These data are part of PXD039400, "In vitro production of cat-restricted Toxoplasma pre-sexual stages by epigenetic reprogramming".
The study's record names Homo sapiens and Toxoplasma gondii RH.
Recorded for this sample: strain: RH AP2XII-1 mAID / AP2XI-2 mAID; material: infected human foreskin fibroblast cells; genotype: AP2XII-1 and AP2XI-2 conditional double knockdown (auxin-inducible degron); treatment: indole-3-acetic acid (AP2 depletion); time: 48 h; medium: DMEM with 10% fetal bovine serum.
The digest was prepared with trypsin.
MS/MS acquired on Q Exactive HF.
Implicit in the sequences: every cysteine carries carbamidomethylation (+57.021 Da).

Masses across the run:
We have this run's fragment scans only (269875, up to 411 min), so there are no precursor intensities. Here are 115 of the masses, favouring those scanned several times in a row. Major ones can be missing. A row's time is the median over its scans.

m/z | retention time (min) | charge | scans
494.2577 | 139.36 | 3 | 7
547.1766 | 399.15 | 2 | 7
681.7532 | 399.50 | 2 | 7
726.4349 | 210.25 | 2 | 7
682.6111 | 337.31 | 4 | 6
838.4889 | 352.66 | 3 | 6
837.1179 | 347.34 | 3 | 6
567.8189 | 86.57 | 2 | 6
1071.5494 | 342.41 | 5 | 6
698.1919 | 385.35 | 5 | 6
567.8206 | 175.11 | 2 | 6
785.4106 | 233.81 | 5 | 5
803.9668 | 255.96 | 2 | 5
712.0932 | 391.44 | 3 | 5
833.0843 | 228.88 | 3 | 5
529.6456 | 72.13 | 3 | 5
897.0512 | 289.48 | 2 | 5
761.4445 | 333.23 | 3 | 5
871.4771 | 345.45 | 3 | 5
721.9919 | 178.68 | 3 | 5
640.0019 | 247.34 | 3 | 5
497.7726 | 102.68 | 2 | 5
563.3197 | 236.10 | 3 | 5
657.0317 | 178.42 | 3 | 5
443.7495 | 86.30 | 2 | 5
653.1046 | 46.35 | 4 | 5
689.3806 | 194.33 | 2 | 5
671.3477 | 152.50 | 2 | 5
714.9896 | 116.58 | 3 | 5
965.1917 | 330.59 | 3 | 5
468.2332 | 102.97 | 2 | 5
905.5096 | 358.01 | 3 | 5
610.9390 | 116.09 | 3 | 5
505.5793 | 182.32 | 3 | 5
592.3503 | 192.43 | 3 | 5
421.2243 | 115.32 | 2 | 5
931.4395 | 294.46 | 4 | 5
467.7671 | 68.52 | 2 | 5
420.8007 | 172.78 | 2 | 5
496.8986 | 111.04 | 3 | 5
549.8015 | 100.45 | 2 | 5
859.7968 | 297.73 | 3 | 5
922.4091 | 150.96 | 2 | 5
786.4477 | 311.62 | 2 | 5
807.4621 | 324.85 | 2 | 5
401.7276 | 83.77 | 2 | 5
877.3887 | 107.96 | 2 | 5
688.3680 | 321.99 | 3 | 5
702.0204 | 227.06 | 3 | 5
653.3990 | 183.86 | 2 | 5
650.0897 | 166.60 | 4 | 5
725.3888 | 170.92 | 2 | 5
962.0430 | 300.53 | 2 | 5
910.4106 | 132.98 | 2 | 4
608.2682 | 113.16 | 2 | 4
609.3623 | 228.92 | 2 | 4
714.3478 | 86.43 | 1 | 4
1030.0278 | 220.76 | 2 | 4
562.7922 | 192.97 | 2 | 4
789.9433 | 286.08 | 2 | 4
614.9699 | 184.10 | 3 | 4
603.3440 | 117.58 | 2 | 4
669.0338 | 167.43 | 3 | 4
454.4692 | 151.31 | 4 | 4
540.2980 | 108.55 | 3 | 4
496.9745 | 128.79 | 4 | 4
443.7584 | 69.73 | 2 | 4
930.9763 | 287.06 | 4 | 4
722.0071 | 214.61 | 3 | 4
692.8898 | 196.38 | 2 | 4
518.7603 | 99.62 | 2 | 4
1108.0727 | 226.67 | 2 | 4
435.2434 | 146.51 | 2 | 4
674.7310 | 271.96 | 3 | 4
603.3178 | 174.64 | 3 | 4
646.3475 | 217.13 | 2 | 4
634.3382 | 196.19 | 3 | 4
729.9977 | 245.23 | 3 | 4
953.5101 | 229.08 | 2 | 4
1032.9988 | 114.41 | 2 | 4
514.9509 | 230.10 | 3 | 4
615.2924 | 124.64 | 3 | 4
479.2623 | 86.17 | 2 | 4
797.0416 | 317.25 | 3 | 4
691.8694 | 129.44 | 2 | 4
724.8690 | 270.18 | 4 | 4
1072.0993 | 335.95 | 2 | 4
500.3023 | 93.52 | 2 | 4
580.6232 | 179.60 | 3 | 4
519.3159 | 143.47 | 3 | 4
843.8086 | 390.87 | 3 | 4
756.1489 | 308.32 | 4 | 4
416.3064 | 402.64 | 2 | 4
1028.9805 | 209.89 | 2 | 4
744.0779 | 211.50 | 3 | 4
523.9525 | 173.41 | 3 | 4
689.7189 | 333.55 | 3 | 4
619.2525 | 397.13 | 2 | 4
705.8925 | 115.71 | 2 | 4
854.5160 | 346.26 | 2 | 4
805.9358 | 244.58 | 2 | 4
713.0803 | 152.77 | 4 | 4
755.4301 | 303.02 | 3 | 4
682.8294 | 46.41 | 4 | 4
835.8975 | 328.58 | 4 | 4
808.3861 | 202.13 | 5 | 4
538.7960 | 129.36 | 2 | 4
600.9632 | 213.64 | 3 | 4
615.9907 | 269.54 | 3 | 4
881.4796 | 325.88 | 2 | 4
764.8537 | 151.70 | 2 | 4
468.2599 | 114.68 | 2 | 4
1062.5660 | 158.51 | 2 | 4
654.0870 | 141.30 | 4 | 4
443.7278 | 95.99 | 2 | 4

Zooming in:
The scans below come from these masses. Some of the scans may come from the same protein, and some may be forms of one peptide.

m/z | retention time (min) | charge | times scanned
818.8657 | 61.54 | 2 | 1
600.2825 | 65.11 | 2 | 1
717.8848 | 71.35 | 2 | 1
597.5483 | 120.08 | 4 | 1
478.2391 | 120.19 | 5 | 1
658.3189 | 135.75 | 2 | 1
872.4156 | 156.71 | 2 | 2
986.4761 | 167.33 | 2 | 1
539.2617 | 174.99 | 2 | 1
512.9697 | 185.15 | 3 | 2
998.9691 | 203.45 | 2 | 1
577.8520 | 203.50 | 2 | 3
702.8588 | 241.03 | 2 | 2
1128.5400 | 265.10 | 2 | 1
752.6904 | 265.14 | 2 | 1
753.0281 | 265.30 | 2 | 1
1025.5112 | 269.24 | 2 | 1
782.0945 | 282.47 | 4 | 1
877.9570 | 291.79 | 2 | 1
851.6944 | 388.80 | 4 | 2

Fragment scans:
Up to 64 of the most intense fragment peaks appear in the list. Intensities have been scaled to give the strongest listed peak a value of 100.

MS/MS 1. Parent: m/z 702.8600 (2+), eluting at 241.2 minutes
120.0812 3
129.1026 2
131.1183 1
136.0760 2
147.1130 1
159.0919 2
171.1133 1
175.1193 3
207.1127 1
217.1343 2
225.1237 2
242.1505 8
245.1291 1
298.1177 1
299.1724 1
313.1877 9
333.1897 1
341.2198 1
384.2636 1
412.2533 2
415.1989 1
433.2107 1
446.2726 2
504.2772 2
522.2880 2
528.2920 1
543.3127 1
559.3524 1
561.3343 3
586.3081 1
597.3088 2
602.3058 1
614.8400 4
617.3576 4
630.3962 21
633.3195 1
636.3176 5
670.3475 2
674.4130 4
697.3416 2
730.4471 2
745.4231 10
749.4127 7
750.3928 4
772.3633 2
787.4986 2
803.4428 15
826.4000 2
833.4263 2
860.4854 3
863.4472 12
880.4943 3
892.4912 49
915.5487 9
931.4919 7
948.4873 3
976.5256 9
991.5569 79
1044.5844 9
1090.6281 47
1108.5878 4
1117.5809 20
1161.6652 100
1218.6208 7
ID: WTWQWIETVR (confidence 0.90)
From: ARF1-directed GTPase-activating protein,putative (BN1205_093350, A0A125YJF6, Toxoplasma gondii)
Fragment matches: 159.0919 W immonium | 175.1193 y1 | 504.2772 y4 | 617.3576 y5 | 803.4428 y6 | 931.4919 y7 | 1117.5809 y8 | 1218.6208 y9

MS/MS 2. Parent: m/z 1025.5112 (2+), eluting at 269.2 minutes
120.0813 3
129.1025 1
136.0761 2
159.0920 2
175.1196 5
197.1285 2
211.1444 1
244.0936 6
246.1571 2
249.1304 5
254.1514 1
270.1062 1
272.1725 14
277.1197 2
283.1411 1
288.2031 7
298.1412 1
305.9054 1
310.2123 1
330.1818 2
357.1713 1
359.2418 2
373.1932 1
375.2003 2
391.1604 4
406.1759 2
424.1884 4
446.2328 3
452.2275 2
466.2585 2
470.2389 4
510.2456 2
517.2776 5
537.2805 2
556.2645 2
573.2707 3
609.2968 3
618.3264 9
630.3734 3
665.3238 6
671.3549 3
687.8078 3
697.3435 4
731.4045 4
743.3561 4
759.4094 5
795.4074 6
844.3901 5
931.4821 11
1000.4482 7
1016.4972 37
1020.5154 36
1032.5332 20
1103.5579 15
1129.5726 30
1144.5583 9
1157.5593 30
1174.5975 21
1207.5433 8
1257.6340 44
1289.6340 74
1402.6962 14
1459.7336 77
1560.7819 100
ID: DGAFVTGLDAATEAITAAEAR (confidence 0.99)
From: Ubiquinone biosynthesis O-methyltransferase, mitochondrial (TGVEG_266850, V4ZMQ9, Toxoplasma gondii)
Fragment matches: 120.0813 F immonium | 175.1196 y1 | 244.0936 b3 | 246.1571 y2 | 375.2003 y3 | 391.1604 b4 | 446.2328 y4 | 517.2776 y5 | 573.2707 b6-18 | 618.3264 y6 | 731.4045 y7 | 931.4821 y9 | 1016.4972 precursor-18^2+ | 1032.5332 y10 | 1103.5579 y11 | 1157.5593 y12-17 | 1174.5975 y12 | 1289.6340 y13 | 1402.6962 y14 | 1459.7336 y15 | 1560.7819 y16

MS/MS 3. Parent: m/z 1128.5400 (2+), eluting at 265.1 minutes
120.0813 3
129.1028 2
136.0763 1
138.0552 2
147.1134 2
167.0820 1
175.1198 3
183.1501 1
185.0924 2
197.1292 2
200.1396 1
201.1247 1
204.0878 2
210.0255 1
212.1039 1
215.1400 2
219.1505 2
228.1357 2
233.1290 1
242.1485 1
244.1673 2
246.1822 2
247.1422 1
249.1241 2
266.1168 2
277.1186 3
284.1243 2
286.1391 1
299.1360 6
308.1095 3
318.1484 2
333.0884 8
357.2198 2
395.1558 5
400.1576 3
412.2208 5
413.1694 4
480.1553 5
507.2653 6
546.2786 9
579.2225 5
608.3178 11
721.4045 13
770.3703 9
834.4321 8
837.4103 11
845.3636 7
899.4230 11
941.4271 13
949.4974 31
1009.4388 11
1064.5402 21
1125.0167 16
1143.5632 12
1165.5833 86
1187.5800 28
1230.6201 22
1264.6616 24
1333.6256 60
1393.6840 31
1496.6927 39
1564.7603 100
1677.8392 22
ID: VFCGDLGNEVTDEVLTNAFR (confidence 0.99)
From: RNA recognition motif-containing protein (BN1205_046310, B9PUF4, Toxoplasma gondii)
Fragment matches: 120.0813 F immonium | 175.1198 y1 | 197.1292 internal LT-18 | 201.1247 internal VT | 215.1400 internal LT | 219.1505 a2 | 247.1422 b2 | 286.1391 internal GDL | 333.0884 internal CGD | 480.1553 internal FCGD | 507.2653 y4 | 579.2225 b5 | 608.3178 y5 | 721.4045 y6 | 845.3636 b8-18 | 949.4974 y8 | 1064.5402 y9 | 1165.5833 y10 | 1264.6616 y11 | 1393.6840 y12 | 1564.7603 y14 | 1677.8392 y15

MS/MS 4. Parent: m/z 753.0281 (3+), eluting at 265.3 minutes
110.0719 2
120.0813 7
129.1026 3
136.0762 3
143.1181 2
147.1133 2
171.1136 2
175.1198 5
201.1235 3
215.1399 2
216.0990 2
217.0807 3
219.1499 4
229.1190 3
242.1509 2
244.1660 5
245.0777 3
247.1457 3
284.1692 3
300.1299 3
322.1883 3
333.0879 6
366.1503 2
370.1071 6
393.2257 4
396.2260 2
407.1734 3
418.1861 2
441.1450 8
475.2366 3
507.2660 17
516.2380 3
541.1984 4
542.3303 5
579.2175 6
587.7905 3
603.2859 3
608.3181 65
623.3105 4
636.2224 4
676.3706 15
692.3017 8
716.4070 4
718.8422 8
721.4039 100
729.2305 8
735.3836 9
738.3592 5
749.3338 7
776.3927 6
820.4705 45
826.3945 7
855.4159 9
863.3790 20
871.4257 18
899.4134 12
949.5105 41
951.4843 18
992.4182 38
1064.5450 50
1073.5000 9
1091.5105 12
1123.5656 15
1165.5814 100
ID: VFCGDLGNEVTDEVLTNAFR via the M+1 peak (confidence 0.99)
From: RNA recognition motif-containing protein (BN1205_046310, B9PUF4, Toxoplasma gondii)
Fragment matches: 120.0813 F immonium | 143.1181 internal LG-28 | 171.1136 internal LG | 175.1198 y1 | 201.1235 internal VT | 215.1399 internal LT | 216.0990 internal TN | 217.0807 internal TD | 219.1499 a2 | 229.1190 internal DL | 245.0777 internal DE | 247.1457 b2 | 322.1883 y2 | 333.0879 internal CGD | 393.2257 y3 | 407.1734 b3 | 507.2660 y4 | 579.2175 b5 | 608.3181 y5 | 692.3017 b6 | 721.4039 y6 | 749.3338 b7 | 820.4705 y7 | 863.3790 b8 | 949.5105 y8 | 992.4182 b9 | 1064.5450 y9 | 1165.5814 y10

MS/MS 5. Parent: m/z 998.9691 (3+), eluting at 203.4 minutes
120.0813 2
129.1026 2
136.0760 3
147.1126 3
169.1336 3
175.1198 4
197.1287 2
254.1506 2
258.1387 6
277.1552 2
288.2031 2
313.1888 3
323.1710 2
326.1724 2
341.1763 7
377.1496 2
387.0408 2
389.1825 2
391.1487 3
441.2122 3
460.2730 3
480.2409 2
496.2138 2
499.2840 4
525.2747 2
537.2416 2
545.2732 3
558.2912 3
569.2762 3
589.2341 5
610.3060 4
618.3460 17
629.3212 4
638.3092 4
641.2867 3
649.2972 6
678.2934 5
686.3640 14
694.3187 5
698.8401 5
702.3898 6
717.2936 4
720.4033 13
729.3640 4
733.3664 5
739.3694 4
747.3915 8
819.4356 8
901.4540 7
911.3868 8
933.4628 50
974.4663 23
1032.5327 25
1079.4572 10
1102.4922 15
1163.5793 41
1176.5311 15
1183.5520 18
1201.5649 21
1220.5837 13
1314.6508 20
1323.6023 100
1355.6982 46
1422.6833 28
ID: unidentified

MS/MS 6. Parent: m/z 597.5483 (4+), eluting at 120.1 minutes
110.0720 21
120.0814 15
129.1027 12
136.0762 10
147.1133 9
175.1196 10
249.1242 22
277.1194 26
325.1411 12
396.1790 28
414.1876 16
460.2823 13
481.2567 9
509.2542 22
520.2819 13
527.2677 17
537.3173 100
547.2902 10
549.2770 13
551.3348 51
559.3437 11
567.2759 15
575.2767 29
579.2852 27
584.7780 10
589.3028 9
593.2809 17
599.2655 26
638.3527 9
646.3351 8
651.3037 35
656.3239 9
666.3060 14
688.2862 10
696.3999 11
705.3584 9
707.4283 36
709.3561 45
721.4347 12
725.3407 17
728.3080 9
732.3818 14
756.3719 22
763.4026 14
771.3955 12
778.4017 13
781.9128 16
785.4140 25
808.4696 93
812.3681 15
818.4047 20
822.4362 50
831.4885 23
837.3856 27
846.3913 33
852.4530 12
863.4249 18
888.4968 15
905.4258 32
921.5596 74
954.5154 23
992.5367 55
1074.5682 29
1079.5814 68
ID: EFIHFMGNTHVYTNHVEALK (confidence 0.90)
From: Bifunctional dihydrofolate reductase-thymidylate synthase (Q07422, Toxoplasma gondii)
Fragment matches: 110.0720 H immonium | 120.0814 F immonium | 129.1027 y1-18 | 136.0762 Y immonium | 147.1133 y1 | 249.1242 a2 | 277.1194 b2 | 460.2823 y4 | 509.2542 y13^3+ | 527.2677 b4 | 559.3437 y5 | 593.2809 precursor-17^4+ | 599.2655 b10-17^2+ | 656.3239 b5-18 | 696.3999 y6 | 763.4026 y13^2+ | 837.3856 b14-18^2+ | 846.3913 b14^2+ | 1074.5682 y9

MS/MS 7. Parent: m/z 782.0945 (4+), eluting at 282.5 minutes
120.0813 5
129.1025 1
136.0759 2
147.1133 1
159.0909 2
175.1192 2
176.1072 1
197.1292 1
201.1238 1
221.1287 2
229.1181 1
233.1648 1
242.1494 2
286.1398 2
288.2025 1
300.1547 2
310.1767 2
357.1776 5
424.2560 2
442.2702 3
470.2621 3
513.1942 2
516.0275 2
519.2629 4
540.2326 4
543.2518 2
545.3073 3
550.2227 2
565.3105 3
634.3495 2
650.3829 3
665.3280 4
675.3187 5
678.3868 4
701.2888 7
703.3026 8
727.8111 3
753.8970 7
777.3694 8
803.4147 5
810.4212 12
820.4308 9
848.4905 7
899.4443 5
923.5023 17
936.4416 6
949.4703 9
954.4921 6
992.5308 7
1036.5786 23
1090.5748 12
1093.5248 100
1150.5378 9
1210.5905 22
ID: unknown

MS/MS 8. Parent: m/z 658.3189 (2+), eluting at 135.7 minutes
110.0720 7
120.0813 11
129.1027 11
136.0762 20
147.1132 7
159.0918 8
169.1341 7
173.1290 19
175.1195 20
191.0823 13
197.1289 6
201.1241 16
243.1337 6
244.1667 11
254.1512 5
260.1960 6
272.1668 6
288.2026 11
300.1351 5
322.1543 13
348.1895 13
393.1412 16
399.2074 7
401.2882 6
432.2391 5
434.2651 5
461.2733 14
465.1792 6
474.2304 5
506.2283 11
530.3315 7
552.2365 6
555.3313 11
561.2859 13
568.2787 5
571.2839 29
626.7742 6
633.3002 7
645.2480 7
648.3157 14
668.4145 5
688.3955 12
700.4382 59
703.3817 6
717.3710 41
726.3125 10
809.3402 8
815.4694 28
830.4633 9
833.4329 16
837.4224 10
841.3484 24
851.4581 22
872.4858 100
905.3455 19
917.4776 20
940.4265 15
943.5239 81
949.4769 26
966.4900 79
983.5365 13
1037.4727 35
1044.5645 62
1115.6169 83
ID: YWDYNILNSK (confidence 0.99)
From: PAN domain-containing protein (BN1205_039290, B6KPA5, Toxoplasma gondii)
Fragment matches: 129.1027 y1-18 | 136.0762 Y immonium | 147.1132 y1 | 159.0918 W immonium | 322.1543 a2 | 348.1895 y3 | 461.2733 y4 | 465.1792 b3 | 568.2787 y9-17^2+ | 688.3955 y6 | 851.4581 y7 | 949.4769 y8-17 | 966.4900 y8

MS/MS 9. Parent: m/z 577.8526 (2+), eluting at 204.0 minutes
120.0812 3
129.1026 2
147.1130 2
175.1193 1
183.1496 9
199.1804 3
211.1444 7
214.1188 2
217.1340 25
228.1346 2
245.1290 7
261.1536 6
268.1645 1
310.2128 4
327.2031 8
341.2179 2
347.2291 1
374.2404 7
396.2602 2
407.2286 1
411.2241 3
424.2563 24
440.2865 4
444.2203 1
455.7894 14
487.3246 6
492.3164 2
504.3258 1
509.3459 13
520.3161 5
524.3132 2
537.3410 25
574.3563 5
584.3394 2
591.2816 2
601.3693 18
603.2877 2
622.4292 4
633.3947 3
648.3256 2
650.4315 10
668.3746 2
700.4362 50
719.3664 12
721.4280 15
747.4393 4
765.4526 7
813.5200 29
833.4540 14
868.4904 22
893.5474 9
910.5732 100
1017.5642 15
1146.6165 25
ID: PFPIVNILNK (confidence 0.99)
From: Bifunctional dihydrofolate reductase-thymidylate synthase (Q07422, Toxoplasma gondii)
Fragment matches: 120.0812 F immonium | 129.1026 y1-18 | 147.1130 y1 | 183.1496 internal PI-28 | 211.1444 internal PI | 214.1188 internal VN | 217.1340 a2 | 228.1346 internal NI | 245.1290 b2 | 261.1536 y2 | 310.2128 internal PIV | 327.2031 internal IVN | 341.2179 internal NIL | 374.2404 y3 | 424.2563 internal PIVN | 440.2865 internal IVNI | 455.7894 y8^2+ | 487.3246 y4 | 537.3410 internal PIVNI | 584.3394 y5-17 | 601.3693 y5 | 668.3746 b6 | 700.4362 y6 | 813.5200 y7 | 893.5474 y8-17 | 910.5732 y8

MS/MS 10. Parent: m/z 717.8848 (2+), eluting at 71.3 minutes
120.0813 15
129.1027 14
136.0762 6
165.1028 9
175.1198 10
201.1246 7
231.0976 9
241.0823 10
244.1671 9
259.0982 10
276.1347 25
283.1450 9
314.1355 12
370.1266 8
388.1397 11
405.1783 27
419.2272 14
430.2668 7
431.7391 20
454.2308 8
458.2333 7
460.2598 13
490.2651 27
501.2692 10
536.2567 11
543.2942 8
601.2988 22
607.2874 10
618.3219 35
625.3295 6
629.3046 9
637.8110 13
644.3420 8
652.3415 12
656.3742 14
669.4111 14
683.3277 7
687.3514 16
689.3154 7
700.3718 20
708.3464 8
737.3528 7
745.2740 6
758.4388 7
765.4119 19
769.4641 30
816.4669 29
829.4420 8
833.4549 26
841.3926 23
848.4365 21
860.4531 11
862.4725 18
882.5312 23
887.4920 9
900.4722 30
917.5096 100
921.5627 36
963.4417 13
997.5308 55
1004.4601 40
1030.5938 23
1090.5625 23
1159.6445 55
ID: FQEITVVQAANSK (confidence 0.99)
From: RNA recognition motif-containing protein (BN1205_046310, B9PUF4, Toxoplasma gondii)
Fragment matches: 120.0813 F immonium | 129.1027 y1-18 | 276.1347 b2 | 405.1783 b3 | 419.2272 y4 | 490.2651 y5 | 601.2988 b5-18 | 618.3219 y6 | 700.3718 b6-18 | 816.4669 y8 | 900.4722 y9-17 | 917.5096 y9 | 1030.5938 y10 | 1159.6445 y11

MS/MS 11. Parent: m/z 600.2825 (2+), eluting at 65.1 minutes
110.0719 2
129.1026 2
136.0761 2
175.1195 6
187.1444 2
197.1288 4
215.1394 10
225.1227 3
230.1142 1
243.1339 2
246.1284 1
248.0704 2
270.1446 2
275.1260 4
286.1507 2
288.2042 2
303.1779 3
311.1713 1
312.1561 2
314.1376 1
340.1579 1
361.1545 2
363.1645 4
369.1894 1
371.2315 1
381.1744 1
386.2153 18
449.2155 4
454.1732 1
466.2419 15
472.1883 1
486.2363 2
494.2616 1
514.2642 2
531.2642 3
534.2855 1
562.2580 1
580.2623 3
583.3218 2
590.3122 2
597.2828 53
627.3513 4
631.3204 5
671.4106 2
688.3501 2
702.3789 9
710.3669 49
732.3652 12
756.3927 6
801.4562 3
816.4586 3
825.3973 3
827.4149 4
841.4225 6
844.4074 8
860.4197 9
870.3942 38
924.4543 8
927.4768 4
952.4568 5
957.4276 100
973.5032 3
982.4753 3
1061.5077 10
ID: ELSCIMYQR (confidence 0.99)
From: Bifunctional dihydrofolate reductase-thymidylate synthase (Q07422, Toxoplasma gondii)
Fragment matches: 136.0761 Y immonium | 175.1195 y1 | 215.1394 a2 | 225.1227 b2-18 | 243.1339 b2 | 248.0704 internal SC | 286.1507 y2-17 | 303.1779 y2 | 312.1561 b3-18 | 361.1545 internal LSC | 449.2155 y3-17 | 466.2419 y3 | 472.1883 b4-18 | 597.2828 y4 | 710.3669 y5 | 870.3942 y6 | 957.4276 y7

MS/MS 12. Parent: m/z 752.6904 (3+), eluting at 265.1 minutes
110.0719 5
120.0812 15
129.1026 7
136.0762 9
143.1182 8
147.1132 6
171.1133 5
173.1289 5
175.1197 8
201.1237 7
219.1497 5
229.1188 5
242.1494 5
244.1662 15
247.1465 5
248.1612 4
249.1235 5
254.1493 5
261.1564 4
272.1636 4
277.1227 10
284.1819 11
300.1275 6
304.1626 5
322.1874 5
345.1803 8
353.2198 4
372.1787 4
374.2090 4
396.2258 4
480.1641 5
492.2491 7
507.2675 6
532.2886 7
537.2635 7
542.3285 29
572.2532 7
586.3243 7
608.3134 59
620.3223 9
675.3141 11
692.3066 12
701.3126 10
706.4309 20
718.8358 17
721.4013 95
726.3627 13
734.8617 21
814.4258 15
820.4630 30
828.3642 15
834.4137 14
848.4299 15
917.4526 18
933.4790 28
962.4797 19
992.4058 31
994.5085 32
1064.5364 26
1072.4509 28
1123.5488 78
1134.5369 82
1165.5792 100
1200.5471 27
Same neutral mass as scan 3, in a different charge state and at about the same time. Recurring here: scan 3's b2, y1, y4, y5, y6, y9 and y10.
ID: VFCGDLGNEVTDEVLTNAFR (confidence 0.99)
From: RNA recognition motif-containing protein (BN1205_046310, B9PUF4, Toxoplasma gondii)
Fragment matches: 120.0812 F immonium | 175.1197 y1 | 219.1497 a2 | 247.1465 b2 | 322.1874 y2 | 507.2675 y4 | 608.3134 y5 | 692.3066 b6 | 721.4013 y6 | 820.4630 y7 | 992.4058 b9 | 1064.5364 y9 | 1165.5792 y10

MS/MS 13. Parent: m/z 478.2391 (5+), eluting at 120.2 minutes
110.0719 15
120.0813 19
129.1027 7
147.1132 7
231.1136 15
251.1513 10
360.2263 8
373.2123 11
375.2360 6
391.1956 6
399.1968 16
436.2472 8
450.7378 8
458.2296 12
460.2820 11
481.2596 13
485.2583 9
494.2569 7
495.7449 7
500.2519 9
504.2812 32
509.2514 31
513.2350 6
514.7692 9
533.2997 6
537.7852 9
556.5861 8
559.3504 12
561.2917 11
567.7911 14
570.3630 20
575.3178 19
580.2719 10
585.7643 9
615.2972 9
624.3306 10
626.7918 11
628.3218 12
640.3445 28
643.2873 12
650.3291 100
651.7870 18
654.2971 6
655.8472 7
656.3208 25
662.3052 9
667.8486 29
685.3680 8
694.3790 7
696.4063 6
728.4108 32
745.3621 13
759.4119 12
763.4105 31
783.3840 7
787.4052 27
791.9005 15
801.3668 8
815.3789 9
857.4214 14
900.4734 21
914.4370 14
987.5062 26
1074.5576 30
The same neutral mass as scan 6, at another charge and at about the same time. Recurring here: that scan's y1, y4, y5, y6 and y9.
ID: EFIHFMGNTHVYTNHVEALK (confidence 0.90)
From: Bifunctional dihydrofolate reductase-thymidylate synthase (Q07422, Toxoplasma gondii)
Fragment matches: 110.0719 H immonium | 120.0813 F immonium | 129.1027 y1-18 | 147.1132 y1 | 460.2820 y4 | 509.2514 b4-18 | 537.7852 y9^2+ | 559.3504 y5 | 655.8472 y11^2+ | 656.3208 b5-18 | 696.4063 y6 | 783.3840 y14-17^2+ | 791.9005 y14^2+ | 857.4214 y15^2+ | 1074.5576 y9

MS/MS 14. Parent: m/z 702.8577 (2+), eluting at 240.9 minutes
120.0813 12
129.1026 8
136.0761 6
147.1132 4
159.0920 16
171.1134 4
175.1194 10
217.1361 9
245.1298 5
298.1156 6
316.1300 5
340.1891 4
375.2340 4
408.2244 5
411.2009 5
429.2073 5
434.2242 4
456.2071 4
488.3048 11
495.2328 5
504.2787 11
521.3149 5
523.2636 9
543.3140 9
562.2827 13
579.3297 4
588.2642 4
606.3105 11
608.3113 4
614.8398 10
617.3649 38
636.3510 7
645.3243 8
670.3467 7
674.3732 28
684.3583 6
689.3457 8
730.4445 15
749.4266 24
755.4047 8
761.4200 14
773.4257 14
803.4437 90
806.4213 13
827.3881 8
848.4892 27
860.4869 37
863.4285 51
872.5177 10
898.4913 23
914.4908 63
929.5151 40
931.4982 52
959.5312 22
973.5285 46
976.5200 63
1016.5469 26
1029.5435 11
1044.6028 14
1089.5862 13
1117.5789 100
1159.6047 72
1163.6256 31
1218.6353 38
The same precursor as scan 1 and at about the same time. The peaks in common include that scan's y1, y4, y5, y6, y7, y8 and y9.
ID: WTWQWIETVR (confidence 0.99)
From: ARF1-directed GTPase-activating protein,putative (BN1205_093350, A0A125YJF6, Toxoplasma gondii)
Fragment matches: 159.0920 W immonium | 175.1194 y1 | 375.2340 y3 | 456.2071 b3-18 | 504.2787 y4 | 617.3649 y5 | 803.4437 y6 | 914.4908 y7-17 | 931.4982 y7 | 1117.5789 y8 | 1218.6353 y9

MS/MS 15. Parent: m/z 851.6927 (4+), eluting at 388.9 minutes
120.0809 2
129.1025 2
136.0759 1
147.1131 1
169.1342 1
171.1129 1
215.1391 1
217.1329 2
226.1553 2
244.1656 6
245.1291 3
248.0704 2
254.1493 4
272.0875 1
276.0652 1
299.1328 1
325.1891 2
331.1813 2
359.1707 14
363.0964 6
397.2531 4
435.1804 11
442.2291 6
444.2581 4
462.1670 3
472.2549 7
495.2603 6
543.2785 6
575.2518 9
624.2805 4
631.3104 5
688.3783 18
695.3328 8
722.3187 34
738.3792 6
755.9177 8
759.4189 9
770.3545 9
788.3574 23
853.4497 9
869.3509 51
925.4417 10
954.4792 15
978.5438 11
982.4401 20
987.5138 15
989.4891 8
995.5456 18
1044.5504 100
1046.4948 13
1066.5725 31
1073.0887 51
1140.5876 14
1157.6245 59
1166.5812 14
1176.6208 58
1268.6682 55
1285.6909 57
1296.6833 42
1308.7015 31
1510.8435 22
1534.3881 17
ID: SCDVGLGVPFNIASYSLLTLMVAHVCNLKPK (confidence 0.90)
From: Bifunctional dihydrofolate reductase-thymidylate synthase (Q07422, Toxoplasma gondii)
Fragment matches: 120.0809 F immonium | 129.1025 y1-18 | 136.0759 Y immonium | 147.1131 y1 | 226.1553 y2-18 | 244.1656 y2 | 248.0704 b2 | 254.1493 internal GVP | 359.1707 internal PFN | 363.0964 b3 | 462.1670 b4 | 472.2549 internal PFNI | 755.9177 y13^2+ | 759.4189 y6 | 770.3545 b8-18 | 788.3574 b8 | 995.5456 y8 | 1066.5725 y9 | 1073.0887 y19^2+ | 1296.6833 y11 | 1308.7015 y23^2+ | 1510.8435 y13
Probable co-eluting peptide: VAM[+15.9949]QEFM[+15.9949]IAPVGASTIQEAIQIGAEVYQHLK, 4+, precursor 851.94. Ions: 171.1129 b2 | 397.2531 y3 | 575.2518 b5 | 688.3783 y5 | 722.3187 b6 | 869.3509 b7 | 982.4401 b8 | 1044.5504 y9 | 1157.6245 y10 | 1285.6909 y11

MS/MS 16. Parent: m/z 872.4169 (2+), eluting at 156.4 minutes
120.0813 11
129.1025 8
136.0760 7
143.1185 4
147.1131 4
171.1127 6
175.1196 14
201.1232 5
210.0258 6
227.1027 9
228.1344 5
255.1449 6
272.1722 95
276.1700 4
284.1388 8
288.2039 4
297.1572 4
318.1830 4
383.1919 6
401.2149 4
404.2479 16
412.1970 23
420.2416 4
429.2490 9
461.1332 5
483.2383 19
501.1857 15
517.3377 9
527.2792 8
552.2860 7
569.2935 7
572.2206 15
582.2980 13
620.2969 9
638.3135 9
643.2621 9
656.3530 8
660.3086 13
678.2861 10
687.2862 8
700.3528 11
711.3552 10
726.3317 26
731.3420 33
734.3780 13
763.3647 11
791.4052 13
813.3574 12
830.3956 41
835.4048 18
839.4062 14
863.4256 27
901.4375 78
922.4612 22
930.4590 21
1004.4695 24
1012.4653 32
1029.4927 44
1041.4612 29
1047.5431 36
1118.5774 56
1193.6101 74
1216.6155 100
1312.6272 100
ID: GFPEPWQAVESGADPR via the M+1 peak (confidence 0.90)
From: ARF1-directed GTPase-activating protein,putative (BN1205_093350, A0A125YJF6, Toxoplasma gondii)
Fragment matches: 120.0813 F immonium | 175.1196 y1 | 255.1449 y2-17 | 272.1722 y2 | 284.1388 b3-18 | 412.1970 internal PWQ | 483.2383 internal PWQA | 731.3420 y7 | 830.3956 y8 | 901.4375 y9 | 1012.4653 y10-17 | 1029.4927 y10 | 1312.6272 y12

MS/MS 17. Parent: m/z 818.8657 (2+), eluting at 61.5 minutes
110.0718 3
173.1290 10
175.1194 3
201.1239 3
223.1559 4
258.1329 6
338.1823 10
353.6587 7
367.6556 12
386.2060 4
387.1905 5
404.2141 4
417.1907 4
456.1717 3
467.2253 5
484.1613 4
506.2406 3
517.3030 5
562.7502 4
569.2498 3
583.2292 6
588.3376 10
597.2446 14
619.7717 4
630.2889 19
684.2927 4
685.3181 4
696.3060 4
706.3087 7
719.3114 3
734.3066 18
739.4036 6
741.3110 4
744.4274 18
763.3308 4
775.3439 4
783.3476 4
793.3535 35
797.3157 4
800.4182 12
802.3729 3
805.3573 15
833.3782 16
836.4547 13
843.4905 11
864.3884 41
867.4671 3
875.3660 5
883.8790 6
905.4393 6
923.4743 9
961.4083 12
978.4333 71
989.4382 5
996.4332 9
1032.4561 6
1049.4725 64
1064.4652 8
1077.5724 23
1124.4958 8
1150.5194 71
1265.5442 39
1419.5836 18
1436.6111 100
ID: SIGNDTANAYYEYR (confidence 0.99)
From: ARF1-directed GTPase-activating protein,putative (BN1205_093350, A0A125YJF6, Toxoplasma gondii)
Fragment matches: 173.1290 a2 | 175.1194 y1 | 201.1239 b2 | 338.1823 y2 | 467.2253 y3 | 630.2889 y4 | 775.3439 y13^2+ | 793.3535 y5 | 864.3884 y6 | 961.4083 y7-17 | 978.4333 y7 | 989.4382 b10-18 | 1049.4725 y8 | 1150.5194 y9 | 1265.5442 y10 | 1419.5836 y12-17 | 1436.6111 y12
Probable co-eluting peptide: HIDCAHVYQNENEVGVAIQEK, 3+, precursor 818.39. Ions: 404.2141 y3 | 517.3030 y4 | 588.3376 y5 | 597.2446 b5 | 734.3066 b6 | 744.4274 y7 | 833.3782 b7 | 843.4905 y8 | 996.4332 b8 | 1124.4958 b9

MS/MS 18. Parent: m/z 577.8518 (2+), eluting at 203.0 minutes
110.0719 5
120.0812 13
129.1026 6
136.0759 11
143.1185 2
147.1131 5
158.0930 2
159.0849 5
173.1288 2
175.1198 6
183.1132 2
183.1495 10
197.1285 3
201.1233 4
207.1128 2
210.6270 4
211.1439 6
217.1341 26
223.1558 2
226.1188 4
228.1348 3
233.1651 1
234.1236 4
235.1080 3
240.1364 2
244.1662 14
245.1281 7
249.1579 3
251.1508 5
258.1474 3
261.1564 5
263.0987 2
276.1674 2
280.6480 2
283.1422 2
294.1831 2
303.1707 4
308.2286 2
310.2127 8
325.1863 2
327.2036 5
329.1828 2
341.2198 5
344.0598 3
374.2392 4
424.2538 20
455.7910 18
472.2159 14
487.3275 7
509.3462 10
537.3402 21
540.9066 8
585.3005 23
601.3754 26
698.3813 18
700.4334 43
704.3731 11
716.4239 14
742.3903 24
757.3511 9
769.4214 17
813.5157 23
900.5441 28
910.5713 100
Same precursor as scan 9. Recurring here: scan 9's y2, y3, y4, y5, y6, y7, y8 and y8^2+.
ID: PFPIVNILNK (confidence 0.99)
From: Bifunctional dihydrofolate reductase-thymidylate synthase (Q07422, Toxoplasma gondii)
Fragment matches: 120.0812 F immonium | 129.1026 y1-18 | 147.1131 y1 | 183.1495 internal PI-28 | 211.1439 internal PI | 217.1341 a2 | 228.1348 internal NI | 245.1281 b2 | 261.1564 y2 | 310.2127 internal PIV | 327.2036 internal IVN | 341.2198 internal NIL | 374.2392 y3 | 424.2538 internal PIVN | 455.7910 y8^2+ | 487.3275 y4 | 537.3402 internal PIVNI | 601.3754 y5 | 700.4334 y6 | 813.5157 y7 | 910.5713 y8

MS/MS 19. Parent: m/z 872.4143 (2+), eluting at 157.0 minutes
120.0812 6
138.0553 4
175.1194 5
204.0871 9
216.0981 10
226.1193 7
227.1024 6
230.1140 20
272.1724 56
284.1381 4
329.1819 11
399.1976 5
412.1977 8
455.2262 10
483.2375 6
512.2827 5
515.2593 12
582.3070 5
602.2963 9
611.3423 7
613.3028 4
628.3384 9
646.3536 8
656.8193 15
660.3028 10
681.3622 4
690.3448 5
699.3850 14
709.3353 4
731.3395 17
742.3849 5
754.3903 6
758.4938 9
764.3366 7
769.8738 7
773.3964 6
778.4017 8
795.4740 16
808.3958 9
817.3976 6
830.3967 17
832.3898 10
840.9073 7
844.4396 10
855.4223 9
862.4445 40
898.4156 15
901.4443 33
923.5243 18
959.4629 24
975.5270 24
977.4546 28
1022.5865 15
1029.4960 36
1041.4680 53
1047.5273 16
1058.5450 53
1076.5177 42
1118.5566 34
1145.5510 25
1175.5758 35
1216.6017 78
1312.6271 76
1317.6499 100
ID: GFPEPWQAVESGADPR via the M+1 peak (confidence 0.99)
From: ARF1-directed GTPase-activating protein,putative (BN1205_093350, A0A125YJF6, Toxoplasma gondii)
Fragment matches: 120.0812 F immonium | 175.1194 y1 | 216.0981 internal SGA | 272.1724 y2 | 284.1381 b3-18 | 412.1977 internal PWQ | 483.2375 internal PWQA | 515.2593 y5 | 582.3070 internal PWQAV | 602.2963 y6 | 656.8193 y12^2+ | 709.3353 internal PEPWQA | 731.3395 y7 | 769.8738 y14^2+ | 830.3967 y8 | 901.4443 y9 | 1029.4960 y10 | 1312.6271 y12

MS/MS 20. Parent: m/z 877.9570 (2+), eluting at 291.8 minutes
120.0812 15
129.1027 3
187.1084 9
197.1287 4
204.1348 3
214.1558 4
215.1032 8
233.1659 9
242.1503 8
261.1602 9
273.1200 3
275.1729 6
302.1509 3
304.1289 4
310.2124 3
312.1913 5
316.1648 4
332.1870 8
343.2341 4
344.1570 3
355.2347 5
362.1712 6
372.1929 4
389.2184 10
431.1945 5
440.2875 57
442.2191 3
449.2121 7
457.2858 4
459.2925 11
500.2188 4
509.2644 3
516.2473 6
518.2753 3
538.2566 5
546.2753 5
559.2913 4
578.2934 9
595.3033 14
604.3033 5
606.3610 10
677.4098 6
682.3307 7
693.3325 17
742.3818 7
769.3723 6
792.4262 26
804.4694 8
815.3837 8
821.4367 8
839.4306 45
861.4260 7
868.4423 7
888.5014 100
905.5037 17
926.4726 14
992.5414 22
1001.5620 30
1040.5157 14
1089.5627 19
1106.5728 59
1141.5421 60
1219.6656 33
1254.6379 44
ID: DVFSSLNSLDAFALAGK (confidence 0.99)
From: ARF1-directed GTPase-activating protein,putative (BN1205_093350, A0A125YJF6, Toxoplasma gondii)
Fragment matches: 120.0812 F immonium | 129.1027 y1-18 | 187.1084 a2 | 204.1348 y2 | 215.1032 b2 | 242.1503 internal LAG | 275.1729 y3 | 344.1570 b3-18 | 362.1712 b3 | 431.1945 b4-18 | 459.2925 y5 | 606.3610 y6 | 792.4262 y8 | 905.5037 y9 | 992.5414 y10 | 1089.5627 y11-17 | 1106.5728 y11 | 1219.6656 y12

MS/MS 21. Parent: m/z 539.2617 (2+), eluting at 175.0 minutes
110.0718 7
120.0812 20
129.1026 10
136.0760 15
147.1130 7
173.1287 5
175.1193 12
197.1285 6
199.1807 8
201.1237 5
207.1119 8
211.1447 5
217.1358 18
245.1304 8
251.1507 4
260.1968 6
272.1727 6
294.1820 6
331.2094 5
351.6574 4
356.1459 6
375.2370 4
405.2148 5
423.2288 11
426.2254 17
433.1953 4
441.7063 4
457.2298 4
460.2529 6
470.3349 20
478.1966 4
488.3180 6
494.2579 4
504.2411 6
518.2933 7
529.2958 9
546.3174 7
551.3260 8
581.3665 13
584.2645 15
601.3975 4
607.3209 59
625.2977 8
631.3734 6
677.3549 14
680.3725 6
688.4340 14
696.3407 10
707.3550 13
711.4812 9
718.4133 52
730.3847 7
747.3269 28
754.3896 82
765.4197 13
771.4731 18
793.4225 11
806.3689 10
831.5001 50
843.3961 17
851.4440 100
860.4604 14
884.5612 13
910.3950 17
ID: FSFAMAFEK (confidence 0.90)
From: Ubiquinone biosynthesis O-methyltransferase, mitochondrial (TGVEG_266850, V4ZMQ9, Toxoplasma gondii)
Fragment matches: 120.0812 F immonium | 129.1026 y1-18 | 147.1130 y1 | 207.1119 a2 | 405.2148 y3-18 | 423.2288 y3 | 494.2579 y4 | 584.2645 b5 | 625.2977 y5 | 696.3407 y6 | 843.3961 y7

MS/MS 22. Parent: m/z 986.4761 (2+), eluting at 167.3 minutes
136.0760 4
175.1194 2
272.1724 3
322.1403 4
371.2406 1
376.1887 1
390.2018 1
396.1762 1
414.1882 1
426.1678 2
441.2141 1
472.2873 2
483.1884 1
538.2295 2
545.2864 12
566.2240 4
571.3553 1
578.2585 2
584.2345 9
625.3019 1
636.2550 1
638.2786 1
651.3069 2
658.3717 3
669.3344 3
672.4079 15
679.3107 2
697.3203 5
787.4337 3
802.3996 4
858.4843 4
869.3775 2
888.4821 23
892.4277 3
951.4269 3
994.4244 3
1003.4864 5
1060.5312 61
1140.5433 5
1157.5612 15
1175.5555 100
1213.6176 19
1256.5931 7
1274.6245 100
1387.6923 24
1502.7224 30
ID: TGYFDIVDGDTDTVTVPR via the M+1 peak (confidence 0.99)
From: PAN domain-containing protein (BN1205_039290, B6KPA5, Toxoplasma gondii)
Fragment matches: 136.0760 Y immonium | 175.1194 y1 | 272.1724 y2 | 322.1403 b3 | 371.2406 y3 | 376.1887 internal FDI | 426.1678 internal YFD | 472.2873 y4 | 483.1884 internal GYFD | 566.2240 b5-18 | 571.3553 y5 | 584.2345 b5 | 672.4079 y6 | 679.3107 b6-18 | 697.3203 b6 | 787.4337 y7 | 888.4821 y8 | 1060.5312 y10 | 1157.5612 y11-18 | 1175.5555 y11 | 1274.6245 y12 | 1387.6923 y13 | 1502.7224 y14

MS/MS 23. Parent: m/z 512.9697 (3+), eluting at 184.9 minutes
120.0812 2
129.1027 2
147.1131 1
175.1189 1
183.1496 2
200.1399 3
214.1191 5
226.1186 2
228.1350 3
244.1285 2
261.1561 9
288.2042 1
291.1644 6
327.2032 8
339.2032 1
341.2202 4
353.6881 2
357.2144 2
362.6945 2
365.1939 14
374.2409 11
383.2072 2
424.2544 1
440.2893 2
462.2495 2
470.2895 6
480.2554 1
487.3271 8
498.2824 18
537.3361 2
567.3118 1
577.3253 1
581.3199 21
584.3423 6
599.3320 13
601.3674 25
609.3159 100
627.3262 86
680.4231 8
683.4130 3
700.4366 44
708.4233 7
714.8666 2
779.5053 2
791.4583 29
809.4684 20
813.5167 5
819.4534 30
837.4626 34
Against scan 9, this peptide measures about 382.20 Da heavier. Recurring here: scan 9's y1, y2, y3, y4, y5, y6 and y7. Moved by the same mass: scan 9's b2 to 627.3262 (b5 here).
ID: EPRPFPIVNILNK (confidence 0.99)
From: Bifunctional dihydrofolate reductase-thymidylate synthase (Q07422, Toxoplasma gondii)
Fragment matches: 120.0812 F immonium | 129.1027 y1-18 | 147.1131 y1 | 200.1399 internal NI-28 | 214.1191 internal VN | 228.1350 internal NI | 244.1285 y2-17 | 261.1561 y2 | 327.2032 internal IVN | 341.2202 internal NIL | 353.6881 b6-18^2+ | 357.2144 y3-17 | 362.6945 b6^2+ | 365.1939 b3-18 | 374.2409 y3 | 383.2072 b3 | 424.2544 internal PIVN | 440.2893 internal IVNI | 462.2495 b4-18 | 480.2554 b4 | 487.3271 y4 | 498.2824 internal PRPF | 584.3423 y5-17 | 599.3320 a5 | 601.3674 y5 | 609.3159 b5-18 | 627.3262 b5 | 683.4130 y6-17 | 700.4366 y6 | 708.4233 internal PRPFPI | 809.4684 a7 | 813.5167 y7 | 819.4534 b7-18 | 837.4626 b7

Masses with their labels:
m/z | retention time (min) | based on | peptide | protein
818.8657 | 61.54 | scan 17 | SIGNDTANAYYEYR | ARF1-directed GTPase-activating protein,putative (A0A125YJF6)
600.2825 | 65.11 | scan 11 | ELSCIMYQR | Bifunctional dihydrofolate reductase-thymidylate synthase (Q07422)
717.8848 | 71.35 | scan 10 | FQEITVVQAANSK | RNA recognition motif-containing protein (B9PUF4)
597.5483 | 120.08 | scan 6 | EFIHFMGNTHVYTNHVEALK | Bifunctional dihydrofolate reductase-thymidylate synthase (Q07422)
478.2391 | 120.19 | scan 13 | EFIHFMGNTHVYTNHVEALK | Bifunctional dihydrofolate reductase-thymidylate synthase (Q07422)
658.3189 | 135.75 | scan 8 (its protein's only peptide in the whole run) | YWDYNILNSK | PAN domain-containing protein (B6KPA5) (rests on one peptide)
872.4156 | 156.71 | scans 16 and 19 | GFPEPWQAVESGADPR via the M+1 peak | ARF1-directed GTPase-activating protein,putative (A0A125YJF6)
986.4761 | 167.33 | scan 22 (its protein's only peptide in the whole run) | TGYFDIVDGDTDTVTVPR via the M+1 peak | PAN domain-containing protein (B6KPA5) (rests on one peptide)
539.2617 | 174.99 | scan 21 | FSFAMAFEK | Ubiquinone biosynthesis O-methyltransferase, mitochondrial (V4ZMQ9)
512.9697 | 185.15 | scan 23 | EPRPFPIVNILNK | Bifunctional dihydrofolate reductase-thymidylate synthase (Q07422)
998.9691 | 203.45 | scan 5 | unknown | -
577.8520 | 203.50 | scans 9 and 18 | PFPIVNILNK | Bifunctional dihydrofolate reductase-thymidylate synthase (Q07422)
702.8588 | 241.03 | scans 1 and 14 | WTWQWIETVR | ARF1-directed GTPase-activating protein,putative (A0A125YJF6)
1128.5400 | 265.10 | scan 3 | VFCGDLGNEVTDEVLTNAFR | RNA recognition motif-containing protein (B9PUF4)
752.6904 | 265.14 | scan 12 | VFCGDLGNEVTDEVLTNAFR | RNA recognition motif-containing protein (B9PUF4)
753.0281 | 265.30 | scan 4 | VFCGDLGNEVTDEVLTNAFR via the M+1 peak | RNA recognition motif-containing protein (B9PUF4)
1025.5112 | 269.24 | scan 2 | DGAFVTGLDAATEAITAAEAR | Ubiquinone biosynthesis O-methyltransferase, mitochondrial (V4ZMQ9)
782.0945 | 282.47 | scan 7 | unknown | -
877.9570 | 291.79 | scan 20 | DVFSSLNSLDAFALAGK | ARF1-directed GTPase-activating protein,putative (A0A125YJF6)
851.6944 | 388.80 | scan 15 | SCDVGLGVPFNIASYSLLTLMVAHVCNLKPK | Bifunctional dihydrofolate reductase-thymidylate synthase (Q07422)

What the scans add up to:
- Scans 1, 14, 16, 17, 19 and 20: 4 peptides of ARF1-directed GTPase-activating protein,putative (BN1205_093350, A0A125YJF6, Toxoplasma gondii). These scans cover residues 97-120, 154-169 and 481-497 of its 557 residues.
- Scans 2 and 21: 2 peptides of Ubiquinone biosynthesis O-methyltransferase, mitochondrial (TGVEG_266850, V4ZMQ9, Toxoplasma gondii). These scans cover residues 304-324 and 486-494 of its 495 residues.
- Scans 3, 4, 10 and 12: 2 peptides of RNA recognition motif-containing protein (BN1205_046310, B9PUF4, Toxoplasma gondii). These scans cover residues 128-147 and 217-229 of its 302 residues.
- Scans 6, 9, 11, 13, 15, 18 and 23: 5 peptides of Bifunctional dihydrofolate reductase-thymidylate synthase (Q07422, Toxoplasma gondii). These scans cover residues 502-561 and 567-579 of its 610 residues.
- Scans 8 and 22: 2 peptides of PAN domain-containing protein (BN1205_039290, B6KPA5, Toxoplasma gondii). These scans cover residues 179-196 and 238-247 of its 438 residues.